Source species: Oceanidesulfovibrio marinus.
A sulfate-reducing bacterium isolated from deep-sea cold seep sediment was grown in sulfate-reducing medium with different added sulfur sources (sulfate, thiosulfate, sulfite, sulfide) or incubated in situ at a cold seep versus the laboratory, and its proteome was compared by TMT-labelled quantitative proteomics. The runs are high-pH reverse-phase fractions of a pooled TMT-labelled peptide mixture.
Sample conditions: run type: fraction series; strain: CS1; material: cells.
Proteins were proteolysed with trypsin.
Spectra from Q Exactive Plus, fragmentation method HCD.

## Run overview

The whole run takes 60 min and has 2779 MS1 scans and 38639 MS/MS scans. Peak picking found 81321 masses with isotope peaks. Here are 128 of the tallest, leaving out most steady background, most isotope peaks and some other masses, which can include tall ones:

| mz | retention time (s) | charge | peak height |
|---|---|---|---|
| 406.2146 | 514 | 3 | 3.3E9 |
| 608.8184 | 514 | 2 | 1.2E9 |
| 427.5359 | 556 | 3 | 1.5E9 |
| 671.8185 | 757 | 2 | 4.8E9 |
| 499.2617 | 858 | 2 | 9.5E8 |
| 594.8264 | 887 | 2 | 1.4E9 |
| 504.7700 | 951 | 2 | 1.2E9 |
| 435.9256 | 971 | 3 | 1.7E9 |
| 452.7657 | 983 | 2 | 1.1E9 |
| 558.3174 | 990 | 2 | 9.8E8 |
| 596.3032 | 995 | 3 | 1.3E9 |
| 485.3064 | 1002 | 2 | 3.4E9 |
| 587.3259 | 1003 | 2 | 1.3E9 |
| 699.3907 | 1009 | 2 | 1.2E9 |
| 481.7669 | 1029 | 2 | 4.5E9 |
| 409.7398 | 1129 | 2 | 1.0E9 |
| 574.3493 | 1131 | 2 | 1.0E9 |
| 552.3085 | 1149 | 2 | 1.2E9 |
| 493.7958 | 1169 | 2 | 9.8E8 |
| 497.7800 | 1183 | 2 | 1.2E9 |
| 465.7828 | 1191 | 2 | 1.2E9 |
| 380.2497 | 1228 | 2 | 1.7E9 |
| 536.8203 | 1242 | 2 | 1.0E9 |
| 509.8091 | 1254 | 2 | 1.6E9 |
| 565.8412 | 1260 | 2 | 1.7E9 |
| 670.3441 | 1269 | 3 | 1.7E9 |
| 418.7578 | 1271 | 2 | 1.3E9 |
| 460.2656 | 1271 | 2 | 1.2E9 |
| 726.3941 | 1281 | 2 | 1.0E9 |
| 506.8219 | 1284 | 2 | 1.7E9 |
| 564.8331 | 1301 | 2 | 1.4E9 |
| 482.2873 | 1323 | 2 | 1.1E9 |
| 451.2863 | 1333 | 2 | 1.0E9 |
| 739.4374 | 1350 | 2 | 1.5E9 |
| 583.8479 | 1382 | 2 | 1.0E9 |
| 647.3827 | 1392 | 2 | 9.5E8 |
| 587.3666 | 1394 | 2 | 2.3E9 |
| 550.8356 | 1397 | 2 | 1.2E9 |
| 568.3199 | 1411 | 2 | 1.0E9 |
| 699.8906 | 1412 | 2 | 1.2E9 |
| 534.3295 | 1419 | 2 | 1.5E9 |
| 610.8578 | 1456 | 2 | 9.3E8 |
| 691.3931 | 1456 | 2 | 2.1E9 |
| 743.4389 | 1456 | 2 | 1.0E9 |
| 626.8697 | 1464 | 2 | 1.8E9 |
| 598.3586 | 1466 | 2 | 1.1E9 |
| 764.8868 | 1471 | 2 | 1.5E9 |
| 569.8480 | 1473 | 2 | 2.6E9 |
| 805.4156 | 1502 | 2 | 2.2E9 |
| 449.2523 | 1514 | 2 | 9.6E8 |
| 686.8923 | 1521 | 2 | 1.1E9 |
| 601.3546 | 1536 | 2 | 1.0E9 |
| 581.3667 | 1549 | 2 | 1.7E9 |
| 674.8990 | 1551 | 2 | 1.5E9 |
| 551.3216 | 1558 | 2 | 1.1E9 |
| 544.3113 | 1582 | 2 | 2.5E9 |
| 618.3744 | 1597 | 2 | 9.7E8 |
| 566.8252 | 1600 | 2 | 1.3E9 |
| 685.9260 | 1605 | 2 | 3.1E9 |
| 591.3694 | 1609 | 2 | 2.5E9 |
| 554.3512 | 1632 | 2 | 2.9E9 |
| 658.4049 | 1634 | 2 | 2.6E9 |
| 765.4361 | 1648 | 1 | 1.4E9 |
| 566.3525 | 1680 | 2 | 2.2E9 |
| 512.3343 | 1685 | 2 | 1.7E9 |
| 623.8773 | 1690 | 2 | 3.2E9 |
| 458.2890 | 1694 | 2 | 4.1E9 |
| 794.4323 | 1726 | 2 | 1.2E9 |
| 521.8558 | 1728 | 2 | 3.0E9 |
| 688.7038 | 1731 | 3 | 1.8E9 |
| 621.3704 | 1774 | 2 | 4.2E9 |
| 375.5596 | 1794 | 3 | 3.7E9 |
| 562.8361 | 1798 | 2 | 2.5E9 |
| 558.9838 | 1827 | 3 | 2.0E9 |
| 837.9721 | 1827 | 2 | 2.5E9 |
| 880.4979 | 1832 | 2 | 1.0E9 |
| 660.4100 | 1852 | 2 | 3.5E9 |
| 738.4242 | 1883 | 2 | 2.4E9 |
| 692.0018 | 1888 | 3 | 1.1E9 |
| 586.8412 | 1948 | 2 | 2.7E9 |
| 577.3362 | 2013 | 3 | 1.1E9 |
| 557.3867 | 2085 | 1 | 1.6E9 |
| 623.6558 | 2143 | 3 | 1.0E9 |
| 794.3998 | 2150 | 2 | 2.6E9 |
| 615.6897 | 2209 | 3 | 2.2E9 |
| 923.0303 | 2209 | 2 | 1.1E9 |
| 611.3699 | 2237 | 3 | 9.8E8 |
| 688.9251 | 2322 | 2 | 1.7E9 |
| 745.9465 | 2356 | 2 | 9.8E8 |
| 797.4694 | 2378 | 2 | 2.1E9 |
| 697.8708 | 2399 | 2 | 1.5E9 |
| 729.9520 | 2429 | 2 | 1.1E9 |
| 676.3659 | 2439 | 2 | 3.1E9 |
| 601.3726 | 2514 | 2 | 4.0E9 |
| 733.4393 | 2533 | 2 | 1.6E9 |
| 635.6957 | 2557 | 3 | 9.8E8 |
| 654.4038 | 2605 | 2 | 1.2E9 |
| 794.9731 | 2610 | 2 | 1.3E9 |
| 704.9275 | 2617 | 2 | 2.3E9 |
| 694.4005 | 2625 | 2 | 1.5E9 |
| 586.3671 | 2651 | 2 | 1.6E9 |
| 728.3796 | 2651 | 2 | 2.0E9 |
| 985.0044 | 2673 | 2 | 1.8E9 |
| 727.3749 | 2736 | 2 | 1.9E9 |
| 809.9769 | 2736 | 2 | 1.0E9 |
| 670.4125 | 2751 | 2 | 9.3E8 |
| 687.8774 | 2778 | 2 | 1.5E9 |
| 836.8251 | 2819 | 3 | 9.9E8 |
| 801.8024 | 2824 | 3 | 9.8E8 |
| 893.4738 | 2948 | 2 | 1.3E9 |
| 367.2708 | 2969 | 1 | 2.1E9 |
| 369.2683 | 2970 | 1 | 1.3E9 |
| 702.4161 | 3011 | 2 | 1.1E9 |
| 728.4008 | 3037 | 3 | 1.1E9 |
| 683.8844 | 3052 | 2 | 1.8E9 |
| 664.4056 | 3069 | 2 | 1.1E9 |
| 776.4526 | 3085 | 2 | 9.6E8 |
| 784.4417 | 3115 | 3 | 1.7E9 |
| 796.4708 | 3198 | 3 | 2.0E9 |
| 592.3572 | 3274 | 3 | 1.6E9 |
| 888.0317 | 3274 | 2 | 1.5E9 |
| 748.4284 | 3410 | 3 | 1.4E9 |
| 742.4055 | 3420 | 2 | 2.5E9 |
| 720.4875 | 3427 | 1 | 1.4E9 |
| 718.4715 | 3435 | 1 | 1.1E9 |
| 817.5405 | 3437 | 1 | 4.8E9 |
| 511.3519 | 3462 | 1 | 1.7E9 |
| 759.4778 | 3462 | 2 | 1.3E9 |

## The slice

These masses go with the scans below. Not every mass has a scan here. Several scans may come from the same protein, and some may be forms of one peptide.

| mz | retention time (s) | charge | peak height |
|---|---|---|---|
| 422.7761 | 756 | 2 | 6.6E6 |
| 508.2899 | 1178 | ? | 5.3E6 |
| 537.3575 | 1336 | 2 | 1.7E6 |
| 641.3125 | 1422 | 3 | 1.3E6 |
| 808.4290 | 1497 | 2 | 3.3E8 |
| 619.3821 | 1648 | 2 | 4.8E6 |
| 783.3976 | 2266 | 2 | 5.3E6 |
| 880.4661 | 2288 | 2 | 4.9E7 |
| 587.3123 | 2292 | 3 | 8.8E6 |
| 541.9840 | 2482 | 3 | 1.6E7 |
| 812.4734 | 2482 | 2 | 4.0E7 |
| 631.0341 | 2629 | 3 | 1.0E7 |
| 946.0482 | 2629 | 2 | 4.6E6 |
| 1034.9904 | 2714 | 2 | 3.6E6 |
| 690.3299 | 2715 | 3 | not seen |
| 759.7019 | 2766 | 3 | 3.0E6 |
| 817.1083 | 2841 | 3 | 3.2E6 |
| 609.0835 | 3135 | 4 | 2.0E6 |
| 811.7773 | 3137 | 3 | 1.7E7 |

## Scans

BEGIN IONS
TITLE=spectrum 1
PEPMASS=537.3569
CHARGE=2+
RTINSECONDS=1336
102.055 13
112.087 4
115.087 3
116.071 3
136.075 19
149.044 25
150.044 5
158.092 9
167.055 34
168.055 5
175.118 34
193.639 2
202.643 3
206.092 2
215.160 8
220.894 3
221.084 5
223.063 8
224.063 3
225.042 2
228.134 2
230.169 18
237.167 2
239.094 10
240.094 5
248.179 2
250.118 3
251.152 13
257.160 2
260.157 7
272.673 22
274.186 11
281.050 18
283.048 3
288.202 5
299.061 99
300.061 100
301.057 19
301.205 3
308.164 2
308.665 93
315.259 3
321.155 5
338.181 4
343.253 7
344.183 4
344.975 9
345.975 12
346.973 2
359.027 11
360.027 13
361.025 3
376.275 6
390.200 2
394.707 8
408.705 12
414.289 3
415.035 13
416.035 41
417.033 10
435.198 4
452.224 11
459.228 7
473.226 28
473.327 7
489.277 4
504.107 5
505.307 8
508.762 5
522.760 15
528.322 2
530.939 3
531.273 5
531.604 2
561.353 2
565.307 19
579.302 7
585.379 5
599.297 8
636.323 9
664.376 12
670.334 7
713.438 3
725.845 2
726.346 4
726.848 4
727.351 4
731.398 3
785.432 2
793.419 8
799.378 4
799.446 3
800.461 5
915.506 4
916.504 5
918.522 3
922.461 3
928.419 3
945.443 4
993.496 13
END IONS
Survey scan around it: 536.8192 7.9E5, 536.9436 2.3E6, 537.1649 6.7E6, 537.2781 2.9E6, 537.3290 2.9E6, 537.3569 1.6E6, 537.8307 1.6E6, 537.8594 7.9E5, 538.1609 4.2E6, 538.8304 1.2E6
Peak annotations: no assignments
Peptide call: no confident match
Several fragments fit a peptide of similar m/z: [TMT6plex]-RDDAEEVLNYR/3 at m/z 536.94, with 175.12 [y1+], 338.18 [y2+], 452.22 [y3+], 565.31 [y4+], 664.38 [y5+], 793.42 [y6+], 922.46 [y7+], 945.44 [b6+], 993.50 [y8+]

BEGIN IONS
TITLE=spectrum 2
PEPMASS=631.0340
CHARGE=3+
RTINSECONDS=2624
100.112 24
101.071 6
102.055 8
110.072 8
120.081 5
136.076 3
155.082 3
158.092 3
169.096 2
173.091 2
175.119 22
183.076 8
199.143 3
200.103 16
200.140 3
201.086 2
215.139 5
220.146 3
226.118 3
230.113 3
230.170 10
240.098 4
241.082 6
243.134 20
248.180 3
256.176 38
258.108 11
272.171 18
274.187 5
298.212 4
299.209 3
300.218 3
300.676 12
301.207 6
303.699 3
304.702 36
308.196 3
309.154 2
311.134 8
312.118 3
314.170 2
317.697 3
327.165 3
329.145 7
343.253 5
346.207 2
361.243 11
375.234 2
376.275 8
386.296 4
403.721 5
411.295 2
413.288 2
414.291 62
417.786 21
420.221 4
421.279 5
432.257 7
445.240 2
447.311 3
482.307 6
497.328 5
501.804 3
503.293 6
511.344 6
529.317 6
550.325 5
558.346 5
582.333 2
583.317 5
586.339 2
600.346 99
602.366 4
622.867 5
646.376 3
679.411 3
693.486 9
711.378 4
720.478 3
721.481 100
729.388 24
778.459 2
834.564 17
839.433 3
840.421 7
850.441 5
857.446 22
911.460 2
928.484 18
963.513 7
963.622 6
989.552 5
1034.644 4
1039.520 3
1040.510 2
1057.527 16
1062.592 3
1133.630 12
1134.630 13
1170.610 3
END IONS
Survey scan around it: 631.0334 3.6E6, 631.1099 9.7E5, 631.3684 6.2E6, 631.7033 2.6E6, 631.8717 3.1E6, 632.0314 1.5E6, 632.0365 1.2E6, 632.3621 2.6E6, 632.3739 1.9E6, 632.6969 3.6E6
Peak annotations: 175.12 [y1+], 274.19 [y2+], 375.23 [y3+], 432.26 [y4+], 503.29 [y5+], 600.35 [y6+], 300.68 [y6++], 729.39 [y7+], 857.45 [y8+], 928.48 [y9+], 1057.53 [y10+], 1170.61 [y11+], 301.21 [b1+], 414.29 [b2+], 511.34 [b3+], 721.48 [b5+], 834.56 [b6+], 1034.64 [b8+], 158.09 [y1-NH3+], 256.18 [y2-H2O+], 582.33 [y6-H2O+], 583.32 [y6-NH3+], 711.38 [y7-H2O+], 839.43 [y8-H2O+], 840.42 [y8-NH3+], 420.22 [y8-H2O++], 911.46 [y9-NH3+], 1039.52 [y10-H2O+], 1040.51 [y10-NH3+], 386.30 [a2+], 693.49 [a5+], 169.10 [int(PA)], 173.09 [int(EA-CO)], 183.08 [int(EA-H2O)], 200.10 [int(AQ)], 201.09 [int(EA)], 215.14 [int(IE-CO)], 226.12 [int(PAG)], 230.11 [int(AGT)], 240.10 [int(QE-H2O)], 243.13 [int(IE)], 258.11 [int(QE)], 308.20 [int(LPP)], 311.13 [int(EAQ-H2O)], 314.17 [int(IEA)], 327.17 [int(PAGT)], 329.15 [int(EAQ)], 421.28 [int(LPPL)], 550.33 [int(PPLIE)], 101.07 [imm Q], 102.06 [imm E], 230.17 [whole tag]
Peptide call: [TMT6plex]-ALPPLIEAQEPAGTVR
Estimated confidence: near certain

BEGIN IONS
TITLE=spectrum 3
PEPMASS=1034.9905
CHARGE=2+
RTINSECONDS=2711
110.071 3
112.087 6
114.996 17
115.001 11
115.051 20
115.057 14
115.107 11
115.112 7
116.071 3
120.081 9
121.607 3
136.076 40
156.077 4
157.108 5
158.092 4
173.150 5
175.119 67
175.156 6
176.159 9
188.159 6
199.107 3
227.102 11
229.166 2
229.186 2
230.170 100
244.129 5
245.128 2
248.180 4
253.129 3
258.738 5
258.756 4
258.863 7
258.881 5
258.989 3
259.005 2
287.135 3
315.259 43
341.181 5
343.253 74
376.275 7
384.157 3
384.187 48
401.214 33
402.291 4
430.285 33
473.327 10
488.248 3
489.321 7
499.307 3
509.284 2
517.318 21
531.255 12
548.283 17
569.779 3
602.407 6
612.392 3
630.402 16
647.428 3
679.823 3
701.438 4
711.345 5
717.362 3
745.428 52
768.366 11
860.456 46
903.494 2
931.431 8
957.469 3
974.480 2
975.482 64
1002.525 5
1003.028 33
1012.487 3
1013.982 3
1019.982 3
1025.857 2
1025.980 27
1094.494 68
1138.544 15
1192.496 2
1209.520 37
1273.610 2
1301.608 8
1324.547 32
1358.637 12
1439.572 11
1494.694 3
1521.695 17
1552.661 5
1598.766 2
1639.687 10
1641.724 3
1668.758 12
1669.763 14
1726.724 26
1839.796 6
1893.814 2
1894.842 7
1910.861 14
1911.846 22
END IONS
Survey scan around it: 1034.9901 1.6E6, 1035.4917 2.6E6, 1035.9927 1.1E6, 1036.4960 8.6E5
Peak annotations: 175.12 [y1+], 401.21 [y3+], 548.28 [y4+], 711.35 [y5+], 768.37 [y6+], 931.43 [y7+], 1094.49 [y8+], 1209.52 [y9+], 1324.55 [y10+], 1439.57 [y11+], 1552.66 [y12+], 1639.69 [y13+], 1726.72 [y14+], 343.25 [b1+], 430.29 [b2+], 517.32 [b3+], 630.40 [b4+], 745.43 [b5+], 860.46 [b6+], 975.48 [b7+], 1138.54 [b8+], 1301.61 [b9+], 1358.64 [b10+], 1521.70 [b11+], 1668.76 [b12+], 1894.84 [b14+], 157.11 [y1-H2O+], 158.09 [y1-NH3+], 287.14 [y2-NH3+], 384.19 [y3-NH3+], 531.26 [y4-NH3+], 1192.50 [y9-NH3+], 499.31 [b3-H2O+], 612.39 [b4-H2O+], 957.47 [b7-H2O+], 315.26 [a1+], 402.29 [a2+], 489.32 [a3+], 602.41 [a4+], 1273.61 [a9+], 1025.98 [parent-H2O++], 199.11 [int(PE-CO)], 227.10 [int(PE)], 245.13 [int(FP)], 384.16 [int(YYG)], 112.09 [imm R-NH3], 120.08 [imm F], 136.08 [imm Y], 230.17 [whole tag], 1669.76 [b12+ 13C]
Peptide call: [TMT6plex]-LSSLDDDYYGYFPER
Estimated confidence: near certain

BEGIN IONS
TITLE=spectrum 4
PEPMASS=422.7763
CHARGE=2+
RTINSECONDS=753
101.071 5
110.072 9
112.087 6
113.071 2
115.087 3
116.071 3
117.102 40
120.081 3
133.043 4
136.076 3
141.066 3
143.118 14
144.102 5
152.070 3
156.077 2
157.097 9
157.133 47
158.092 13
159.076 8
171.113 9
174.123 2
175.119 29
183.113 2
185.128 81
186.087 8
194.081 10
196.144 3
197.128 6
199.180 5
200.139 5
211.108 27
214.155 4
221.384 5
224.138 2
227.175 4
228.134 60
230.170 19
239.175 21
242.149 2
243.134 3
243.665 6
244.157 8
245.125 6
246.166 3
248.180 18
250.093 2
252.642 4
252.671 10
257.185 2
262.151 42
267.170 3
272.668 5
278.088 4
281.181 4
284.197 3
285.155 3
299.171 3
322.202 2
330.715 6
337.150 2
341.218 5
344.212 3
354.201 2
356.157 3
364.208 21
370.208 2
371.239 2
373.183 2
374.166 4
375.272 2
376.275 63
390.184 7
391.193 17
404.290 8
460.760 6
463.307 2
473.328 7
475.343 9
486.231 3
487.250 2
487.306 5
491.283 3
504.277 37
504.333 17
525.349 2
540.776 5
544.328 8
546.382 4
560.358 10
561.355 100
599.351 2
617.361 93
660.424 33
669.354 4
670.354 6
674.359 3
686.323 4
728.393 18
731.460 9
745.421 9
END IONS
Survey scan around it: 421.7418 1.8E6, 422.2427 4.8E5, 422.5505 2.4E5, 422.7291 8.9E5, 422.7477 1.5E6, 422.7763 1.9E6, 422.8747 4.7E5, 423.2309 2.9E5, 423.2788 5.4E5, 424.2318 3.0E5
Peak annotations: 376.28 [y1+], 504.33 [y3+], 561.36 [y4+], 281.18 [y4++], 731.46 [y6+], 227.18 [b2+], 284.20 [b3+], 341.22 [b4+], 487.31 [y3-NH3+], 544.33 [y4-NH3+], 272.67 [y4-NH3++], 199.18 [a2+], 230.17 [whole tag]
Peptide call: LIGGGAK[TMT6plex]
Estimated confidence: very likely

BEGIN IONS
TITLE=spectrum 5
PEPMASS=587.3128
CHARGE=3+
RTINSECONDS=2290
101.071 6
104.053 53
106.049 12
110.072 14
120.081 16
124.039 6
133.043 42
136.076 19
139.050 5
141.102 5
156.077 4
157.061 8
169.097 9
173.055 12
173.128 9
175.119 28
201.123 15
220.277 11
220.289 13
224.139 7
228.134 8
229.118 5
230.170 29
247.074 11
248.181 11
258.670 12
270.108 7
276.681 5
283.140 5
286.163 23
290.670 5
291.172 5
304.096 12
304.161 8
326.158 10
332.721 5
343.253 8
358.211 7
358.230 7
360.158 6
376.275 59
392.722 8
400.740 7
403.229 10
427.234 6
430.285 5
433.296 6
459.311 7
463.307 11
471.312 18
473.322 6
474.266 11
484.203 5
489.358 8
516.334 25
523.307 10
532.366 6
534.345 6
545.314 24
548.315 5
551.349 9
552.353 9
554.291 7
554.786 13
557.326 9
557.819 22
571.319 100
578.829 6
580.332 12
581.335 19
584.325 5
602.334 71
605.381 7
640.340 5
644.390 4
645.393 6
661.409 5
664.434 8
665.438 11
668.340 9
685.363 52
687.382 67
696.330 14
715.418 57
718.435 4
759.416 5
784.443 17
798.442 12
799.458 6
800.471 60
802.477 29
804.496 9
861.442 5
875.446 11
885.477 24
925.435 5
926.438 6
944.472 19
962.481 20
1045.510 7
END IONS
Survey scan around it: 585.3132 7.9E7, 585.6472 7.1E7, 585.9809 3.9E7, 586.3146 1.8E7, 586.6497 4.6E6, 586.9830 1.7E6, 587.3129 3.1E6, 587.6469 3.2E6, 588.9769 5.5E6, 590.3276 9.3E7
Peak annotations: 175.12 [y1+], 304.16 [y2+], 403.23 [y3+], 474.27 [y4+], 571.32 [y5+], 286.16 [y5++], 685.36 [y6+], 798.44 [y7+], 885.48 [y8+], 1045.51 [y9+], 343.25 [b1+], 430.29 [b2+], 545.31 [b3+], 602.33 [b4+], 715.42 [b5+], 875.45 [b6+], 962.48 [b7+], 554.29 [y5-NH3+], 668.34 [y6-NH3+], 584.33 [b4-H2O+], 944.47 [b7-H2O+], 283.14 [int(NPA)], 133.04 [imm C(cam)], 230.17 [whole tag]
Peptide call: [TMT6plex]-LSN[Deamidated]GLC[Carbamidomethyl]SLNPAVER
Estimated confidence: near certain

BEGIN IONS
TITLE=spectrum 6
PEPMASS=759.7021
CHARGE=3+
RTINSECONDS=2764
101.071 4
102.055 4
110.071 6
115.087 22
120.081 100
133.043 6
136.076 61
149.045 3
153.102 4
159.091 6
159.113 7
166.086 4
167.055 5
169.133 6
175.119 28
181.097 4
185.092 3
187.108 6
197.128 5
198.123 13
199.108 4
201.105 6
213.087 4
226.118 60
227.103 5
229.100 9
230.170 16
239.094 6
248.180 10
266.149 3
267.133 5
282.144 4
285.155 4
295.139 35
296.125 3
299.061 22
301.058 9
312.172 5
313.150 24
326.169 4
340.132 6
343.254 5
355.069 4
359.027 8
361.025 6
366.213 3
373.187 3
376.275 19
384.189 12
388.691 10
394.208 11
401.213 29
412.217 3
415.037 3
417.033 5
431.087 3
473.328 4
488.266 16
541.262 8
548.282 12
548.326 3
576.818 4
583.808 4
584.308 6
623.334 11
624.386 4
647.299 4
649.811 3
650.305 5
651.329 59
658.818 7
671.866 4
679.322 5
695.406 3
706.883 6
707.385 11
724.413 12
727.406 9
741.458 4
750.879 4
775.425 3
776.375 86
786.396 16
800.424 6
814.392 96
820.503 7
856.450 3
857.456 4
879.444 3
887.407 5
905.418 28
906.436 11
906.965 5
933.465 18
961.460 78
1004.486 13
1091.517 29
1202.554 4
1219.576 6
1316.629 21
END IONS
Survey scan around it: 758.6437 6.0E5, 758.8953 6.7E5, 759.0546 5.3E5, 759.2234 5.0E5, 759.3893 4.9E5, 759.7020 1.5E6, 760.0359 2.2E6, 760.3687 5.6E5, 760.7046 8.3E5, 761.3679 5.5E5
Peak annotations: 175.12 [y1+], 401.21 [y3+], 548.28 [y4+], 679.32 [y5+], 776.38 [y6+], 388.69 [y6++], 905.42 [y7+], 1004.49 [y8+], 1091.52 [y9+], 1219.58 [y10+], 1316.63 [y11+], 658.82 [y11++], 488.27 [b3+], 651.33 [b4+], 814.39 [b5+], 961.46 [b6+], 384.19 [y3-NH3+], 887.41 [y7-H2O+], 1202.55 [y10-NH3+], 649.81 [y11-H2O++], 650.31 [y11-NH3++], 623.33 [a4+], 786.40 [a5+], 933.47 [a6+], 159.11 [int(SV-CO)], 187.11 [int(SV)], 198.12 [int(PQ-CO)], 199.11 [int(EP-CO)], 201.11 [int(PM-CO)], 226.12 [int(PQ)], 227.10 [int(EP)], 229.10 [int(PM)], 295.14 [int(PQS-H2O)], 313.15 [int(PQS)], 326.17 [int(VEP)], 373.19 [int(FPQ)], 412.22 [int(PQSV)], 541.26 [int(PQSVE)], 101.07 [imm Q], 102.06 [imm E], 120.08 [imm F], 136.08 [imm Y], 230.17 [whole tag]
Peptide call: [TMT6plex]-GNSYYFPQSVEPMFPER
Estimated confidence: near certain

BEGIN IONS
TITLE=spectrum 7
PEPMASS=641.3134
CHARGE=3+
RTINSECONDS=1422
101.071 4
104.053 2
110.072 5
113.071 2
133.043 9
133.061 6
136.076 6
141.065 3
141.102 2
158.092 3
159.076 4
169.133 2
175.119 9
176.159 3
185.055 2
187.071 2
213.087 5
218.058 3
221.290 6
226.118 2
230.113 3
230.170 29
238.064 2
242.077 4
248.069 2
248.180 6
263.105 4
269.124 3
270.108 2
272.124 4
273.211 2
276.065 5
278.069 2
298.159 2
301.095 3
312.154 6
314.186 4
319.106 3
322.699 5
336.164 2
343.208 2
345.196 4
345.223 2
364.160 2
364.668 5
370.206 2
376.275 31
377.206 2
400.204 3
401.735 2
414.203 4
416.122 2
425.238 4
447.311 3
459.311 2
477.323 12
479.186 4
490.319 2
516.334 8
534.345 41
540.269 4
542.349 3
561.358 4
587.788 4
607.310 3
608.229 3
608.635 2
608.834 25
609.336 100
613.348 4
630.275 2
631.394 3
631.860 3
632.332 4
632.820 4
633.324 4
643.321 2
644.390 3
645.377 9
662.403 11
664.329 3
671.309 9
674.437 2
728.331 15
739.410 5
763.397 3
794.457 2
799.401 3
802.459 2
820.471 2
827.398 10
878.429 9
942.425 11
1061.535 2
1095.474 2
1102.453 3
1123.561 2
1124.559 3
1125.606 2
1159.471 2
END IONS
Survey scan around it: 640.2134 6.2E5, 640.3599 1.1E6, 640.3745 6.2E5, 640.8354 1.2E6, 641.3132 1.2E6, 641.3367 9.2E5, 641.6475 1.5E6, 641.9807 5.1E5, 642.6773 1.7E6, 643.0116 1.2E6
Peak annotations: 376.28 [y1+], 477.32 [y2+], 534.35 [y3+], 662.40 [y4+], 820.47 [y6+], 377.21 [b1+], 540.27 [b2+], 671.31 [b3+], 728.33 [b4+], 827.40 [b5+], 942.43 [b6+], 1102.45 [b7+], 1159.47 [b8+], 459.31 [y2-H2O+], 516.33 [y3-H2O+], 644.39 [y4-H2O+], 645.38 [y4-NH3+], 322.70 [y4-H2O++], 802.46 [y6-H2O+], 401.74 [y6-H2O++], 607.31 [b3-CH4SO+], 664.33 [b4-CH4SO+], 763.40 [b5-CH4SO+], 878.43 [b6-CH4SO+], 1095.47 [b8-CH4SO+], 799.40 [a5+], 272.12 [int(GVD)], 301.10 [int(C[Carbamidomethyl]GT-H2O)], 319.11 [int(C[Carbamidomethyl]GT)], 101.07 [imm Q], 104.05 [imm M], 133.04 [imm C(cam)], 136.08 [imm Y], 230.17 [whole tag]
Peptide call: [TMT6plex]-M[Oxidation]YMGVDC[Carbamidomethyl]GTQGTK[TMT6plex]
Estimated confidence: near certain

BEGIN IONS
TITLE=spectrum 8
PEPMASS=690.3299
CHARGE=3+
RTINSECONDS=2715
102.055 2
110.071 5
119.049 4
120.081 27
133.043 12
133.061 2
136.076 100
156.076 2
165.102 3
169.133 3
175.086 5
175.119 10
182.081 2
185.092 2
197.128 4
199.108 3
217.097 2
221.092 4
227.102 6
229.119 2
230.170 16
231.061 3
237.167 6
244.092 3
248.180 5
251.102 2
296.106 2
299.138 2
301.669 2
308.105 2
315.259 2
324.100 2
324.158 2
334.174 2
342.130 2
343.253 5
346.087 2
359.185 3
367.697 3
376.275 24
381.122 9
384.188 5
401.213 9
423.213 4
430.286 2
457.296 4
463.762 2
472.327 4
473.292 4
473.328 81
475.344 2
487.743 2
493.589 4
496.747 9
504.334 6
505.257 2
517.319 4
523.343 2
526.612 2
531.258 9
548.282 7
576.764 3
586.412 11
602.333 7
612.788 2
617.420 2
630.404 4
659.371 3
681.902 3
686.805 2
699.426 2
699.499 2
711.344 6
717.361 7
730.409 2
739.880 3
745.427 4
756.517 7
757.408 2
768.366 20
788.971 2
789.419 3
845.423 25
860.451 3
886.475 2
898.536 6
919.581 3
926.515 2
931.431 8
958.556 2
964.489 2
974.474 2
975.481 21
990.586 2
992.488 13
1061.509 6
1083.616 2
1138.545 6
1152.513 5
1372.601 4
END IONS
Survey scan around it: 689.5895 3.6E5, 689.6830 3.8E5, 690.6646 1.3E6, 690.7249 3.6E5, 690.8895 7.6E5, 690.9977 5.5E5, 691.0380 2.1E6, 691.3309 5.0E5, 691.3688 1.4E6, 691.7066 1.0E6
Same neutral mass as scan 3, at another charge and at about the same time. Shared peaks include that scan's b7+, b8+, y1+, y3+, y4+, y5+, y6+ and y7+.
Peak annotations: 175.12 [y1+], 401.21 [y3+], 548.28 [y4+], 711.34 [y5+], 768.37 [y6+], 931.43 [y7+], 343.25 [b1+], 430.29 [b2+], 517.32 [b3+], 630.40 [b4+], 745.43 [b5+], 860.45 [b6+], 975.48 [b7+], 1138.55 [b8+], 384.19 [y3-NH3+], 531.26 [y4-NH3+], 315.26 [a1+], 346.09 [int(DDD)], 102.06 [imm E], 120.08 [imm F], 136.08 [imm Y], 230.17 [whole tag]
Peptide call: [TMT6plex]-LSSLDDDYYGYFPER
Estimated confidence: near certain

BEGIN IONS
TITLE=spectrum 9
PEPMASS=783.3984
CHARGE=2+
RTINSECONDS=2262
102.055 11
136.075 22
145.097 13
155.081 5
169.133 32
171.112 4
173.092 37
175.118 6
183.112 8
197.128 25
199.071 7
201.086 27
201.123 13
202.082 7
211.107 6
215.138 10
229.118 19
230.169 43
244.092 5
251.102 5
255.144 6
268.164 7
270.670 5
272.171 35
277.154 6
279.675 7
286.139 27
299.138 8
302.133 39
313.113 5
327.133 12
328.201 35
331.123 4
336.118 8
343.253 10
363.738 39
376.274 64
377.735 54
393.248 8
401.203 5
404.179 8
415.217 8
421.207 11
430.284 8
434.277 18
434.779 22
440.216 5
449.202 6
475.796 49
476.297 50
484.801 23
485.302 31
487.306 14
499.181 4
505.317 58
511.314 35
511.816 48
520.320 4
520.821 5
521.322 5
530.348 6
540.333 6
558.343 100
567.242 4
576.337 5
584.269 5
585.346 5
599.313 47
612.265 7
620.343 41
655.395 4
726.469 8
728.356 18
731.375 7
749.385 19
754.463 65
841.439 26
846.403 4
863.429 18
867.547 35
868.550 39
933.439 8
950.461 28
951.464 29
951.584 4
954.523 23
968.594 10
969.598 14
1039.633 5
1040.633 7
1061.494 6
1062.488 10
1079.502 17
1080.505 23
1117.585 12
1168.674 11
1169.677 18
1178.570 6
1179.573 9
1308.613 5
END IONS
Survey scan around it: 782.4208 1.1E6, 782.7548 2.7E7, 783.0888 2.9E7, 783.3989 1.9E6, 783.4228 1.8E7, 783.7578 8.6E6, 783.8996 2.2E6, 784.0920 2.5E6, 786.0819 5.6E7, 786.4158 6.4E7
Peak annotations: 175.12 [y1+], 272.17 [y2+], 599.31 [y5+], 728.36 [y6+], 841.44 [y7+], 954.52 [y8+], 1117.59 [y9+], 171.11 [b2+], 286.14 [b3+], 449.20 [b4+], 612.27 [b5+], 255.14 [y2-NH3+], 421.21 [a4+], 584.27 [a5+], 102.06 [imm E], 136.08 [imm Y]
Peptide call: LGDYYLLEPTEPR
Estimated confidence: very likely

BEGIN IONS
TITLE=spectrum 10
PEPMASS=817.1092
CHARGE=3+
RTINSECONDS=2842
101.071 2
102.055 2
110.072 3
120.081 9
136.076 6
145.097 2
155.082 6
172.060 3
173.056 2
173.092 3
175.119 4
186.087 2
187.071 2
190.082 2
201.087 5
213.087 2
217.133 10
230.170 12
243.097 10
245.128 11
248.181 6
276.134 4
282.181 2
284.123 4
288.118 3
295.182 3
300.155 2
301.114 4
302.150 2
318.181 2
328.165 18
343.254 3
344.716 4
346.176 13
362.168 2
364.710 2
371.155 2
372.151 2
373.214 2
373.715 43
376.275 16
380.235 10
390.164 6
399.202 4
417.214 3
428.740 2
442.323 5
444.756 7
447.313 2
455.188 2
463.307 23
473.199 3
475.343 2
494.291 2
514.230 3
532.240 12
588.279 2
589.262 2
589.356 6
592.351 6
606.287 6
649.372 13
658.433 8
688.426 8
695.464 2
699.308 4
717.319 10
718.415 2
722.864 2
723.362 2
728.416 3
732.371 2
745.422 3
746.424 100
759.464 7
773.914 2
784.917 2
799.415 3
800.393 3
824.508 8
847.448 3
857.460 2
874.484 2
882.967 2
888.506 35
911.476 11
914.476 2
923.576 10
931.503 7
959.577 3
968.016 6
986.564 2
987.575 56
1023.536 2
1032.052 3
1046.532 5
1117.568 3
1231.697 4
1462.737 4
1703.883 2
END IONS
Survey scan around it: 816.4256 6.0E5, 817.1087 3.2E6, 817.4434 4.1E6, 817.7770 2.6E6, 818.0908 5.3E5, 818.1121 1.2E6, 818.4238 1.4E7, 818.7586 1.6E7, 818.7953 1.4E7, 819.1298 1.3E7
Peak annotations: 376.28 [y1+], 463.31 [y2+], 592.35 [y3+], 649.37 [y4+], 746.42 [y5+], 373.72 [y5++], 874.48 [y6+], 931.50 [y7+], 1046.53 [y8+], 1117.57 [y9+], 1462.74 [y12+], 343.25 [b1+], 442.32 [b2+], 589.36 [b3+], 688.43 [b4+], 759.46 [b5+], 888.51 [b6+], 987.58 [b7+], 1231.70 [b9+], 1703.88 [b14+], 728.42 [y5-H2O+], 364.71 [y5-H2O++], 857.46 [y6-NH3+], 428.74 [y6-H2O++], 914.48 [y7-NH3+], 722.86 [y12-H2O++], 723.36 [y12-NH3++], 695.46 [b5-CH4SO+], 824.51 [b6-CH4SO+], 923.58 [b7-CH4SO+], 959.58 [a7+], 145.10 [int(TA-CO)], 155.08 [int(PG)], 173.06 [int(DG)], 173.09 [int(TA)], 186.09 [int(GQ)], 187.07 [int(AD)], 201.09 [int(AE)], 217.13 [int(PF-CO)], 245.13 [int(PF)], 284.12 [int(PGE)], 288.12 [int(TAD)], 300.16 [int(VAE)], 301.11 [int(DGQ)], 328.17 [int(PFT-H2O)], 346.18 [int(PFT)], 371.16 [int(PGES)], 372.15 [int(ADGQ)], 417.21 [int(VM[Oxidation]VA)], 532.24 [int(PFTAD)], 589.26 [int(PFTADG)], 101.07 [imm Q], 102.06 [imm E], 120.08 [imm F], 230.17 [whole tag]
Peptide call: [TMT6plex]-LVM[Oxidation]VAEVPFTADGQPGESK[TMT6plex]
Estimated confidence: near certain

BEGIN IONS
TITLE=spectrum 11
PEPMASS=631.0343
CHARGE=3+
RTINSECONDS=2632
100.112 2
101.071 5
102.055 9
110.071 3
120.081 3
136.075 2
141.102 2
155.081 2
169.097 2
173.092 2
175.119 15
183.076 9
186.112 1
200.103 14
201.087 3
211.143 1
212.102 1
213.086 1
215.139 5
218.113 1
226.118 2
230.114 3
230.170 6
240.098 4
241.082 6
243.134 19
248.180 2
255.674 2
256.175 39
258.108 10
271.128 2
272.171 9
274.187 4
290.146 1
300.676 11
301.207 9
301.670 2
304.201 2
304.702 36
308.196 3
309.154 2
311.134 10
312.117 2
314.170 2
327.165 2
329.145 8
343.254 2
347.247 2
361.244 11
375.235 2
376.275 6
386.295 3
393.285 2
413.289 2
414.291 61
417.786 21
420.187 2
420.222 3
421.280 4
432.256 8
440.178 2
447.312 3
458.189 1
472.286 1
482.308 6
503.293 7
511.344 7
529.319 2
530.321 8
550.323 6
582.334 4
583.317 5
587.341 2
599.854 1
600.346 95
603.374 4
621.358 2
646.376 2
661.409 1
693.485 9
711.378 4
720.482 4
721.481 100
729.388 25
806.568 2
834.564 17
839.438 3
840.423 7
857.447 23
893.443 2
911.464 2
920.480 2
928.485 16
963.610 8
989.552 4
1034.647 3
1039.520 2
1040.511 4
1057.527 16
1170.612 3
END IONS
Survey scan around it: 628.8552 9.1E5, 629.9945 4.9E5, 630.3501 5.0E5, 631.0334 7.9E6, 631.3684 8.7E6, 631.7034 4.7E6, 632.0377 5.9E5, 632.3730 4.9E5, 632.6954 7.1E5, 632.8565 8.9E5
The same precursor as scan 2 and at about the same time. Shared peaks include scan 2's y5+, y6+, y6++, y7+, y8+, y9+, y10+ and y11+.
Peak annotations: 175.12 [y1+], 274.19 [y2+], 375.24 [y3+], 432.26 [y4+], 503.29 [y5+], 600.35 [y6+], 300.68 [y6++], 729.39 [y7+], 857.45 [y8+], 928.49 [y9+], 1057.53 [y10+], 1170.61 [y11+], 301.21 [b1+], 414.29 [b2+], 511.34 [b3+], 721.48 [b5+], 834.56 [b6+], 963.61 [b7+], 1034.65 [b8+], 256.18 [y2-H2O+], 582.33 [y6-H2O+], 583.32 [y6-NH3+], 711.38 [y7-H2O+], 839.44 [y8-H2O+], 840.42 [y8-NH3+], 420.22 [y8-H2O++], 911.46 [y9-NH3+], 1039.52 [y10-H2O+], 386.30 [a2+], 693.49 [a5+], 806.57 [a6+], 141.10 [int(PA-CO)], 169.10 [int(PA)], 173.09 [int(EA-CO)], 183.08 [int(EA-H2O)], 200.10 [int(AQ)], 201.09 [int(EA)], 211.14 [int(LP)], 212.10 [int(AGT-H2O)], 215.14 [int(IE-CO)], 226.12 [int(PAG)], 230.11 [int(AGT)], 240.10 [int(QE-H2O)], 243.13 [int(IE)], 258.11 [int(QE)], 308.20 [int(LPP)], 311.13 [int(EAQ-H2O)], 314.17 [int(IEA)], 327.17 [int(PAGT)], 329.15 [int(EAQ)], 421.28 [int(LPPL)], 458.19 [int(EAQE)], 550.32 [int(PPLIE)], 621.36 [int(PPLIEA)], 101.07 [imm Q], 102.06 [imm E], 230.17 [whole tag]
Peptide call: [TMT6plex]-ALPPLIEAQEPAGTVR
Estimated confidence: near certain

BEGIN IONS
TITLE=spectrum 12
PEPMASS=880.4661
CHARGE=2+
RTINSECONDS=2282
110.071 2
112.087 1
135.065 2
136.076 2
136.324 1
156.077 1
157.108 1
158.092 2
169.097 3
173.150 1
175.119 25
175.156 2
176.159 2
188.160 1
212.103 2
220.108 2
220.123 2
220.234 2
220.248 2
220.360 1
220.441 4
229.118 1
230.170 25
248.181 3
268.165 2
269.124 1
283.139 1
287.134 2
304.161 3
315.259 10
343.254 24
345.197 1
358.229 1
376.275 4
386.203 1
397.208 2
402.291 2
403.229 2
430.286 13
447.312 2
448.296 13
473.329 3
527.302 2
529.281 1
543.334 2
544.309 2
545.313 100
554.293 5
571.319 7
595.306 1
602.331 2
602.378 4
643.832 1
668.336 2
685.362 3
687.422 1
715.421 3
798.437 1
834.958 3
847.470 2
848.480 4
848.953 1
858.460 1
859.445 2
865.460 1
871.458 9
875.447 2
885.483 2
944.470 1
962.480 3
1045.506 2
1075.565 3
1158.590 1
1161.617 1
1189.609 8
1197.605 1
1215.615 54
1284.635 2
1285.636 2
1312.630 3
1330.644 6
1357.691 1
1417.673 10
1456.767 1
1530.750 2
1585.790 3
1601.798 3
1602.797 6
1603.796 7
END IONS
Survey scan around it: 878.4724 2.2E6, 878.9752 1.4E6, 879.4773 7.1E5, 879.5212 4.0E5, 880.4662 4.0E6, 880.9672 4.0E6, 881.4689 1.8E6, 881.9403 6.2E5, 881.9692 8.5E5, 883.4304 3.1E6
Same neutral mass as scan 5, at another charge and at about the same time. Shared peaks include scan 5's b7+, y1+, y2+, y3+, y5+, y6+, y8+ and y9+.
Peak annotations: 175.12 [y1+], 304.16 [y2+], 403.23 [y3+], 571.32 [y5+], 685.36 [y6+], 885.48 [y8+], 1045.51 [y9+], 1158.59 [y10+], 1215.62 [y11+], 1330.64 [y12+], 1417.67 [y13+], 343.25 [b1+], 430.29 [b2+], 545.31 [b3+], 602.33 [b4+], 715.42 [b5+], 875.45 [b6+], 962.48 [b7+], 1075.57 [b8+], 1189.61 [b9+], 1357.69 [b11+], 1456.77 [b12+], 157.11 [y1-H2O+], 158.09 [y1-NH3+], 287.13 [y2-NH3+], 386.20 [y3-NH3+], 554.29 [y5-NH3+], 668.34 [y6-NH3+], 1197.61 [y11-H2O+], 1312.63 [y12-H2O+], 527.30 [b3-H2O+], 944.47 [b7-H2O+], 315.26 [a1+], 402.29 [a2+], 687.42 [a5+], 1161.62 [a9+], 871.46 [parent-H2O++], 169.10 [int(PA)], 212.10 [int(NP)], 229.12 [int(VE)], 268.17 [int(PAV)], 283.14 [int(NPA)], 397.21 [int(PAVE)], 112.09 [imm R-NH3], 230.17 [whole tag]
Peptide call: [TMT6plex]-LSN[Deamidated]GLC[Carbamidomethyl]SLNPAVER
Estimated confidence: near certain

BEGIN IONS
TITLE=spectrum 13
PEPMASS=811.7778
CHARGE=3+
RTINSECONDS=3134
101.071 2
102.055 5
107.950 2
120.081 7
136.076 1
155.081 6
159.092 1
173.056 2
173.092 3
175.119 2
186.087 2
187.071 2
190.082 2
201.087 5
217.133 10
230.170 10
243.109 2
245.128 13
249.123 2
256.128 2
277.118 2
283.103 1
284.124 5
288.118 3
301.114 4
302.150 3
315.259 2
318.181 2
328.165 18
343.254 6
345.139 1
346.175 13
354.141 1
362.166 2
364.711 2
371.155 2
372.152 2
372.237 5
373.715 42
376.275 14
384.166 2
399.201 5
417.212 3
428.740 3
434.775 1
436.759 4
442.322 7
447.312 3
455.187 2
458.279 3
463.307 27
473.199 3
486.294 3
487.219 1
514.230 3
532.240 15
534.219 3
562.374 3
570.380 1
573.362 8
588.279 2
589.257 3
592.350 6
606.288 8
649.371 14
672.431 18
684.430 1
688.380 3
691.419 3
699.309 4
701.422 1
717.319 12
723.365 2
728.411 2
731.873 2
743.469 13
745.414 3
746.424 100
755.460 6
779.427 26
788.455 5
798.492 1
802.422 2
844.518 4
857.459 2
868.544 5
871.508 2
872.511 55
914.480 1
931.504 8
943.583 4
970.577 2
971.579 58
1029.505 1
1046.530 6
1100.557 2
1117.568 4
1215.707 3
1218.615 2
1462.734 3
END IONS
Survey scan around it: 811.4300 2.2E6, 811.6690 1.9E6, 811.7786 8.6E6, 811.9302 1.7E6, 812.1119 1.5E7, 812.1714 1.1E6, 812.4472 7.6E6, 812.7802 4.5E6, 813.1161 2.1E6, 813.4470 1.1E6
Against scan 10, the neutral mass is about 15.99 Da lighter. Recurring here: scan 10's y3+, y4+, y5+, y5++, y7+, y8+, y9+ and y12+. Moved by the same mass: scan 10's b3+ to 573.36, b4+ to 672.43, b5+ to 743.47, b6+ to 872.51, b7+ to 971.58.
Peak annotations: 376.28 [y1+], 463.31 [y2+], 592.35 [y3+], 649.37 [y4+], 746.42 [y5+], 373.72 [y5++], 931.50 [y7+], 1046.53 [y8+], 1117.57 [y9+], 1218.62 [y10+], 1462.73 [y12+], 731.87 [y12++], 343.25 [b1+], 442.32 [b2+], 573.36 [b3+], 672.43 [b4+], 743.47 [b5+], 872.51 [b6+], 971.58 [b7+], 1215.71 [b9+], 728.41 [y5-H2O+], 364.71 [y5-H2O++], 857.46 [y6-NH3+], 428.74 [y6-H2O++], 914.48 [y7-NH3+], 1029.51 [y8-NH3+], 723.37 [y12-NH3++], 315.26 [a1+], 844.52 [a6+], 943.58 [a7+], 155.08 [int(PG)], 173.06 [int(DG)], 173.09 [int(TA)], 186.09 [int(GQ)], 187.07 [int(AD)], 201.09 [int(AE)], 217.13 [int(PF-CO)], 245.13 [int(PF)], 249.12 [int(FT)], 284.12 [int(PGE)], 288.12 [int(TAD)], 301.11 [int(DGQ)], 328.17 [int(PFT-H2O)], 345.14 [int(TADG)], 346.18 [int(PFT)], 371.16 [int(PGES)], 372.15 [int(ADGQ)], 417.21 [int(PFTA)], 532.24 [int(PFTAD)], 101.07 [imm Q], 102.06 [imm E], 120.08 [imm F], 230.17 [whole tag]
Peptide call: [TMT6plex]-LVMVAEVPFTADGQPGESK[TMT6plex]
Estimated confidence: near certain

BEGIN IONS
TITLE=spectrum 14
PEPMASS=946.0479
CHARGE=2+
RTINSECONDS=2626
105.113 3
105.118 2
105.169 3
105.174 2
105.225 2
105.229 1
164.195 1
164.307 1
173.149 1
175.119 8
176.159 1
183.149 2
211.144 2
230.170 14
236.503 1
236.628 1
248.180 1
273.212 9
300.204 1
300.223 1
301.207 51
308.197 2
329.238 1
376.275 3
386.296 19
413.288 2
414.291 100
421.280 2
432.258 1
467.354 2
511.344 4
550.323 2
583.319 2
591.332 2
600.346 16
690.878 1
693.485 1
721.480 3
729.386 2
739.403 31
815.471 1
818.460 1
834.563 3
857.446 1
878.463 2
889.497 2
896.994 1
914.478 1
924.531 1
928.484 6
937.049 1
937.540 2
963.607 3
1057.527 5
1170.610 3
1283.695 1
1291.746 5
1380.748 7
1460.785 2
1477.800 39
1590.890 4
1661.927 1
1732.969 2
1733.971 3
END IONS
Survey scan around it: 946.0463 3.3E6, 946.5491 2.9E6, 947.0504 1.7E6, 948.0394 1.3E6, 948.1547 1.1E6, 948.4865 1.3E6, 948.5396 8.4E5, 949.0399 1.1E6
Same neutral mass as scan 11, in a different charge state and at about the same time. The peaks in common include that scan's y1+, y4+, y6+, y7+, y8+, y9+, y10+ and y11+.
Peak annotations: 175.12 [y1+], 432.26 [y4+], 600.35 [y6+], 729.39 [y7+], 857.45 [y8+], 928.48 [y9+], 1057.53 [y10+], 1170.61 [y11+], 1283.70 [y12+], 1380.75 [y13+], 690.88 [y13++], 1477.80 [y14+], 739.40 [y14++], 1590.89 [y15+], 301.21 [b1+], 414.29 [b2+], 511.34 [b3+], 721.48 [b5+], 834.56 [b6+], 963.61 [b7+], 1291.75 [b10+], 583.32 [y6-NH3+], 1460.79 [y14-NH3+], 273.21 [a1+], 386.30 [a2+], 693.49 [a5+], 937.05 [parent-H2O++], 937.54 [parent-NH3++], 183.15 [int(LP-CO)], 211.14 [int(LP)], 308.20 [int(LPP)], 421.28 [int(LPPL)], 550.32 [int(PPLIE)], 230.17 [whole tag]
Peptide call: [TMT6plex]-ALPPLIEAQEPAGTVR
Estimated confidence: near certain

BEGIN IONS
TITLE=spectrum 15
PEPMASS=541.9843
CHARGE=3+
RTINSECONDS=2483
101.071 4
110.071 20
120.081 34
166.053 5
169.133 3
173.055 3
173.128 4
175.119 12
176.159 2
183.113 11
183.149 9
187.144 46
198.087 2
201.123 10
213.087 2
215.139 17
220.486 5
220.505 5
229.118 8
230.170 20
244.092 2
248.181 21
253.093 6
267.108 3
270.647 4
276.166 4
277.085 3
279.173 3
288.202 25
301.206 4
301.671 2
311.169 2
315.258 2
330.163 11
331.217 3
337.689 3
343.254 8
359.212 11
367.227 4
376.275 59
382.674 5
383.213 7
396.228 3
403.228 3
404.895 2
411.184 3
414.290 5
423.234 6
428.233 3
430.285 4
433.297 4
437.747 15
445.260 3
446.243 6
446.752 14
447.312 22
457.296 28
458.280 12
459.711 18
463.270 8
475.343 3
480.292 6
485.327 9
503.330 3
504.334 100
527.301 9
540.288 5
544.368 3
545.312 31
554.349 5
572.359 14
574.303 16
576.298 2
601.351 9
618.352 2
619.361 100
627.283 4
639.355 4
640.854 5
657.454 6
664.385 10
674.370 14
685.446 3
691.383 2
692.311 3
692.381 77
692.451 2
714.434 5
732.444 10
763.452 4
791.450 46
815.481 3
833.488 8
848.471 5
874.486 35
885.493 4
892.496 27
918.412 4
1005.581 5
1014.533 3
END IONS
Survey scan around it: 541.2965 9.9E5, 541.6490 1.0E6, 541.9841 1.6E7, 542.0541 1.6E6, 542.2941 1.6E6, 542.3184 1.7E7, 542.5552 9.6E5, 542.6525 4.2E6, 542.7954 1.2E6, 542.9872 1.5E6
Peak annotations: 376.28 [y1+], 447.31 [y2+], 504.33 [y3+], 619.36 [y4+], 732.44 [y5+], 833.49 [y6+], 359.21 [b1+], 458.28 [b2+], 545.31 [b3+], 692.38 [b4+], 791.45 [b5+], 892.50 [b6+], 1005.58 [b7+], 601.35 [y4-H2O+], 301.67 [y4-NH3++], 714.43 [y5-H2O+], 815.48 [y6-H2O+], 527.30 [b3-H2O+], 674.37 [b4-H2O+], 874.49 [b6-H2O+], 331.22 [a1+], 430.29 [a2+], 664.39 [a4+], 763.45 [a5+], 173.06 [int(DG)], 173.13 [int(VT-CO)], 183.11 [int(VT-H2O)], 187.14 [int(TI-CO)], 201.12 [int(VT)], 215.14 [int(TI)], 229.12 [int(ID)], 244.09 [int(DGA)], 330.16 [int(TID)], 120.08 [imm F], 230.17 [whole tag]
Peptide call: [TMT6plex]-EVSFVTIDGAK[TMT6plex]
Estimated confidence: near certain

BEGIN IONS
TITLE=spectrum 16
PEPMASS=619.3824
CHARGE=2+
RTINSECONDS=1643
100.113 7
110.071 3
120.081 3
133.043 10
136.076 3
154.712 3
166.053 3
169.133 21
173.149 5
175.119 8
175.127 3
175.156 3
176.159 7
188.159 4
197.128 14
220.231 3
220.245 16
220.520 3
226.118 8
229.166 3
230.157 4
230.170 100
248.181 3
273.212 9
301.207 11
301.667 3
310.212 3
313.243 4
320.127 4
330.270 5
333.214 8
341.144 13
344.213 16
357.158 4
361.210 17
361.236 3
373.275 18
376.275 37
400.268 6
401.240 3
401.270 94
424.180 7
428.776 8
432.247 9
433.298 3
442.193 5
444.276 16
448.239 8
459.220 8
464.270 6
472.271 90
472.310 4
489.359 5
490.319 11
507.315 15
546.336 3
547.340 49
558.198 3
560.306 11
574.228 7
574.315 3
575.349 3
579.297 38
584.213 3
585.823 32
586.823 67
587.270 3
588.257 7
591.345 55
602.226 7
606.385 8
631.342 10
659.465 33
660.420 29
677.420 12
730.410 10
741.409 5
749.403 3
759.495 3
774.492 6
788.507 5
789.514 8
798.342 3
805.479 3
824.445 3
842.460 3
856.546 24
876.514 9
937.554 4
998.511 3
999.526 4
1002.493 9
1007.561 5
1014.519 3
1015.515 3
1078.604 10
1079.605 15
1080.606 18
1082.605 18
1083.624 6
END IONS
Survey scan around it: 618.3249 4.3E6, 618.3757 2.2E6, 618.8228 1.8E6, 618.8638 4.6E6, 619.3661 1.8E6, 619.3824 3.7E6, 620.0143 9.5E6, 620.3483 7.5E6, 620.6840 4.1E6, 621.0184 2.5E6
Peak annotations: 376.28 [y1+], 489.36 [y2+], 659.47 [y4+], 774.49 [y5+], 937.55 [y6+], 301.21 [b1+], 464.27 [b2+], 579.30 [b3+], 749.40 [b5+], 273.21 [a1+], 136.08 [imm Y], 230.17 [whole tag]
Peptide call: [TMT6plex]-AYN[Deamidated]AVIK[TMT6plex]
Estimated confidence: toss-up

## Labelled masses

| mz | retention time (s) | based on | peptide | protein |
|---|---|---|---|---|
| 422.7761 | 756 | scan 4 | LIGGGAK[TMT6plex] | xylB |
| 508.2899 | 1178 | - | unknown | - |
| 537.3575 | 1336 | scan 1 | unknown | - |
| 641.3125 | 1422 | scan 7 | [TMT6plex]-M[Oxidation]YMGVDC[Carbamidomethyl]GTQGTK[TMT6plex] | xylB |
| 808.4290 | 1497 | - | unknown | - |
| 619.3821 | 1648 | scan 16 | [TMT6plex]-AYN[Deamidated]AVIK[TMT6plex] (only a guess) | rnr, if the peptide is right |
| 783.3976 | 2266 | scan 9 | LGDYYLLEPTEPR | rnr |
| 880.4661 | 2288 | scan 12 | [TMT6plex]-LSN[Deamidated]GLC[Carbamidomethyl]SLNPAVER | rnr |
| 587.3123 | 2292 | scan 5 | [TMT6plex]-LSN[Deamidated]GLC[Carbamidomethyl]SLNPAVER | rnr |
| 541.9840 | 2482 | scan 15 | [TMT6plex]-EVSFVTIDGAK[TMT6plex] | rnr |
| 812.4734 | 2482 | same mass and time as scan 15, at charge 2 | [TMT6plex]-EVSFVTIDGAK[TMT6plex] | rnr |
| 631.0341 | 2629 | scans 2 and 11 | [TMT6plex]-ALPPLIEAQEPAGTVR | xylB |
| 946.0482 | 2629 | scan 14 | [TMT6plex]-ALPPLIEAQEPAGTVR | xylB |
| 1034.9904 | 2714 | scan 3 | [TMT6plex]-LSSLDDDYYGYFPER | rnr |
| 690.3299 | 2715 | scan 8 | [TMT6plex]-LSSLDDDYYGYFPER | rnr |
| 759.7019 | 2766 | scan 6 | [TMT6plex]-GNSYYFPQSVEPMFPER | rnr |
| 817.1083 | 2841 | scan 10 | [TMT6plex]-LVM[Oxidation]VAEVPFTADGQPGESK[TMT6plex] | rnr |
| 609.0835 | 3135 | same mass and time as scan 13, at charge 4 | [TMT6plex]-LVMVAEVPFTADGQPGESK[TMT6plex] | rnr |
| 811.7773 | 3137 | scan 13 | [TMT6plex]-LVMVAEVPFTADGQPGESK[TMT6plex] | rnr |

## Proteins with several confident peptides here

- Scans 2, 4, 7, 11 and 14: 3 peptides of Xylulose kinase (xylB, A0ABX6NFZ9). These scans cover residues 1-13, 207-222 and 400-406 of its 497 residues.
- Scans 3, 5, 6, 8, 9, 10, 12, 13 and 15: 6 peptides of Ribonuclease R (rnr, A0ABX6N9Z5). These scans cover residues 157-169, 263-273, 317-366 and 668-682 of its 722 residues. Scan 16 may belong here too.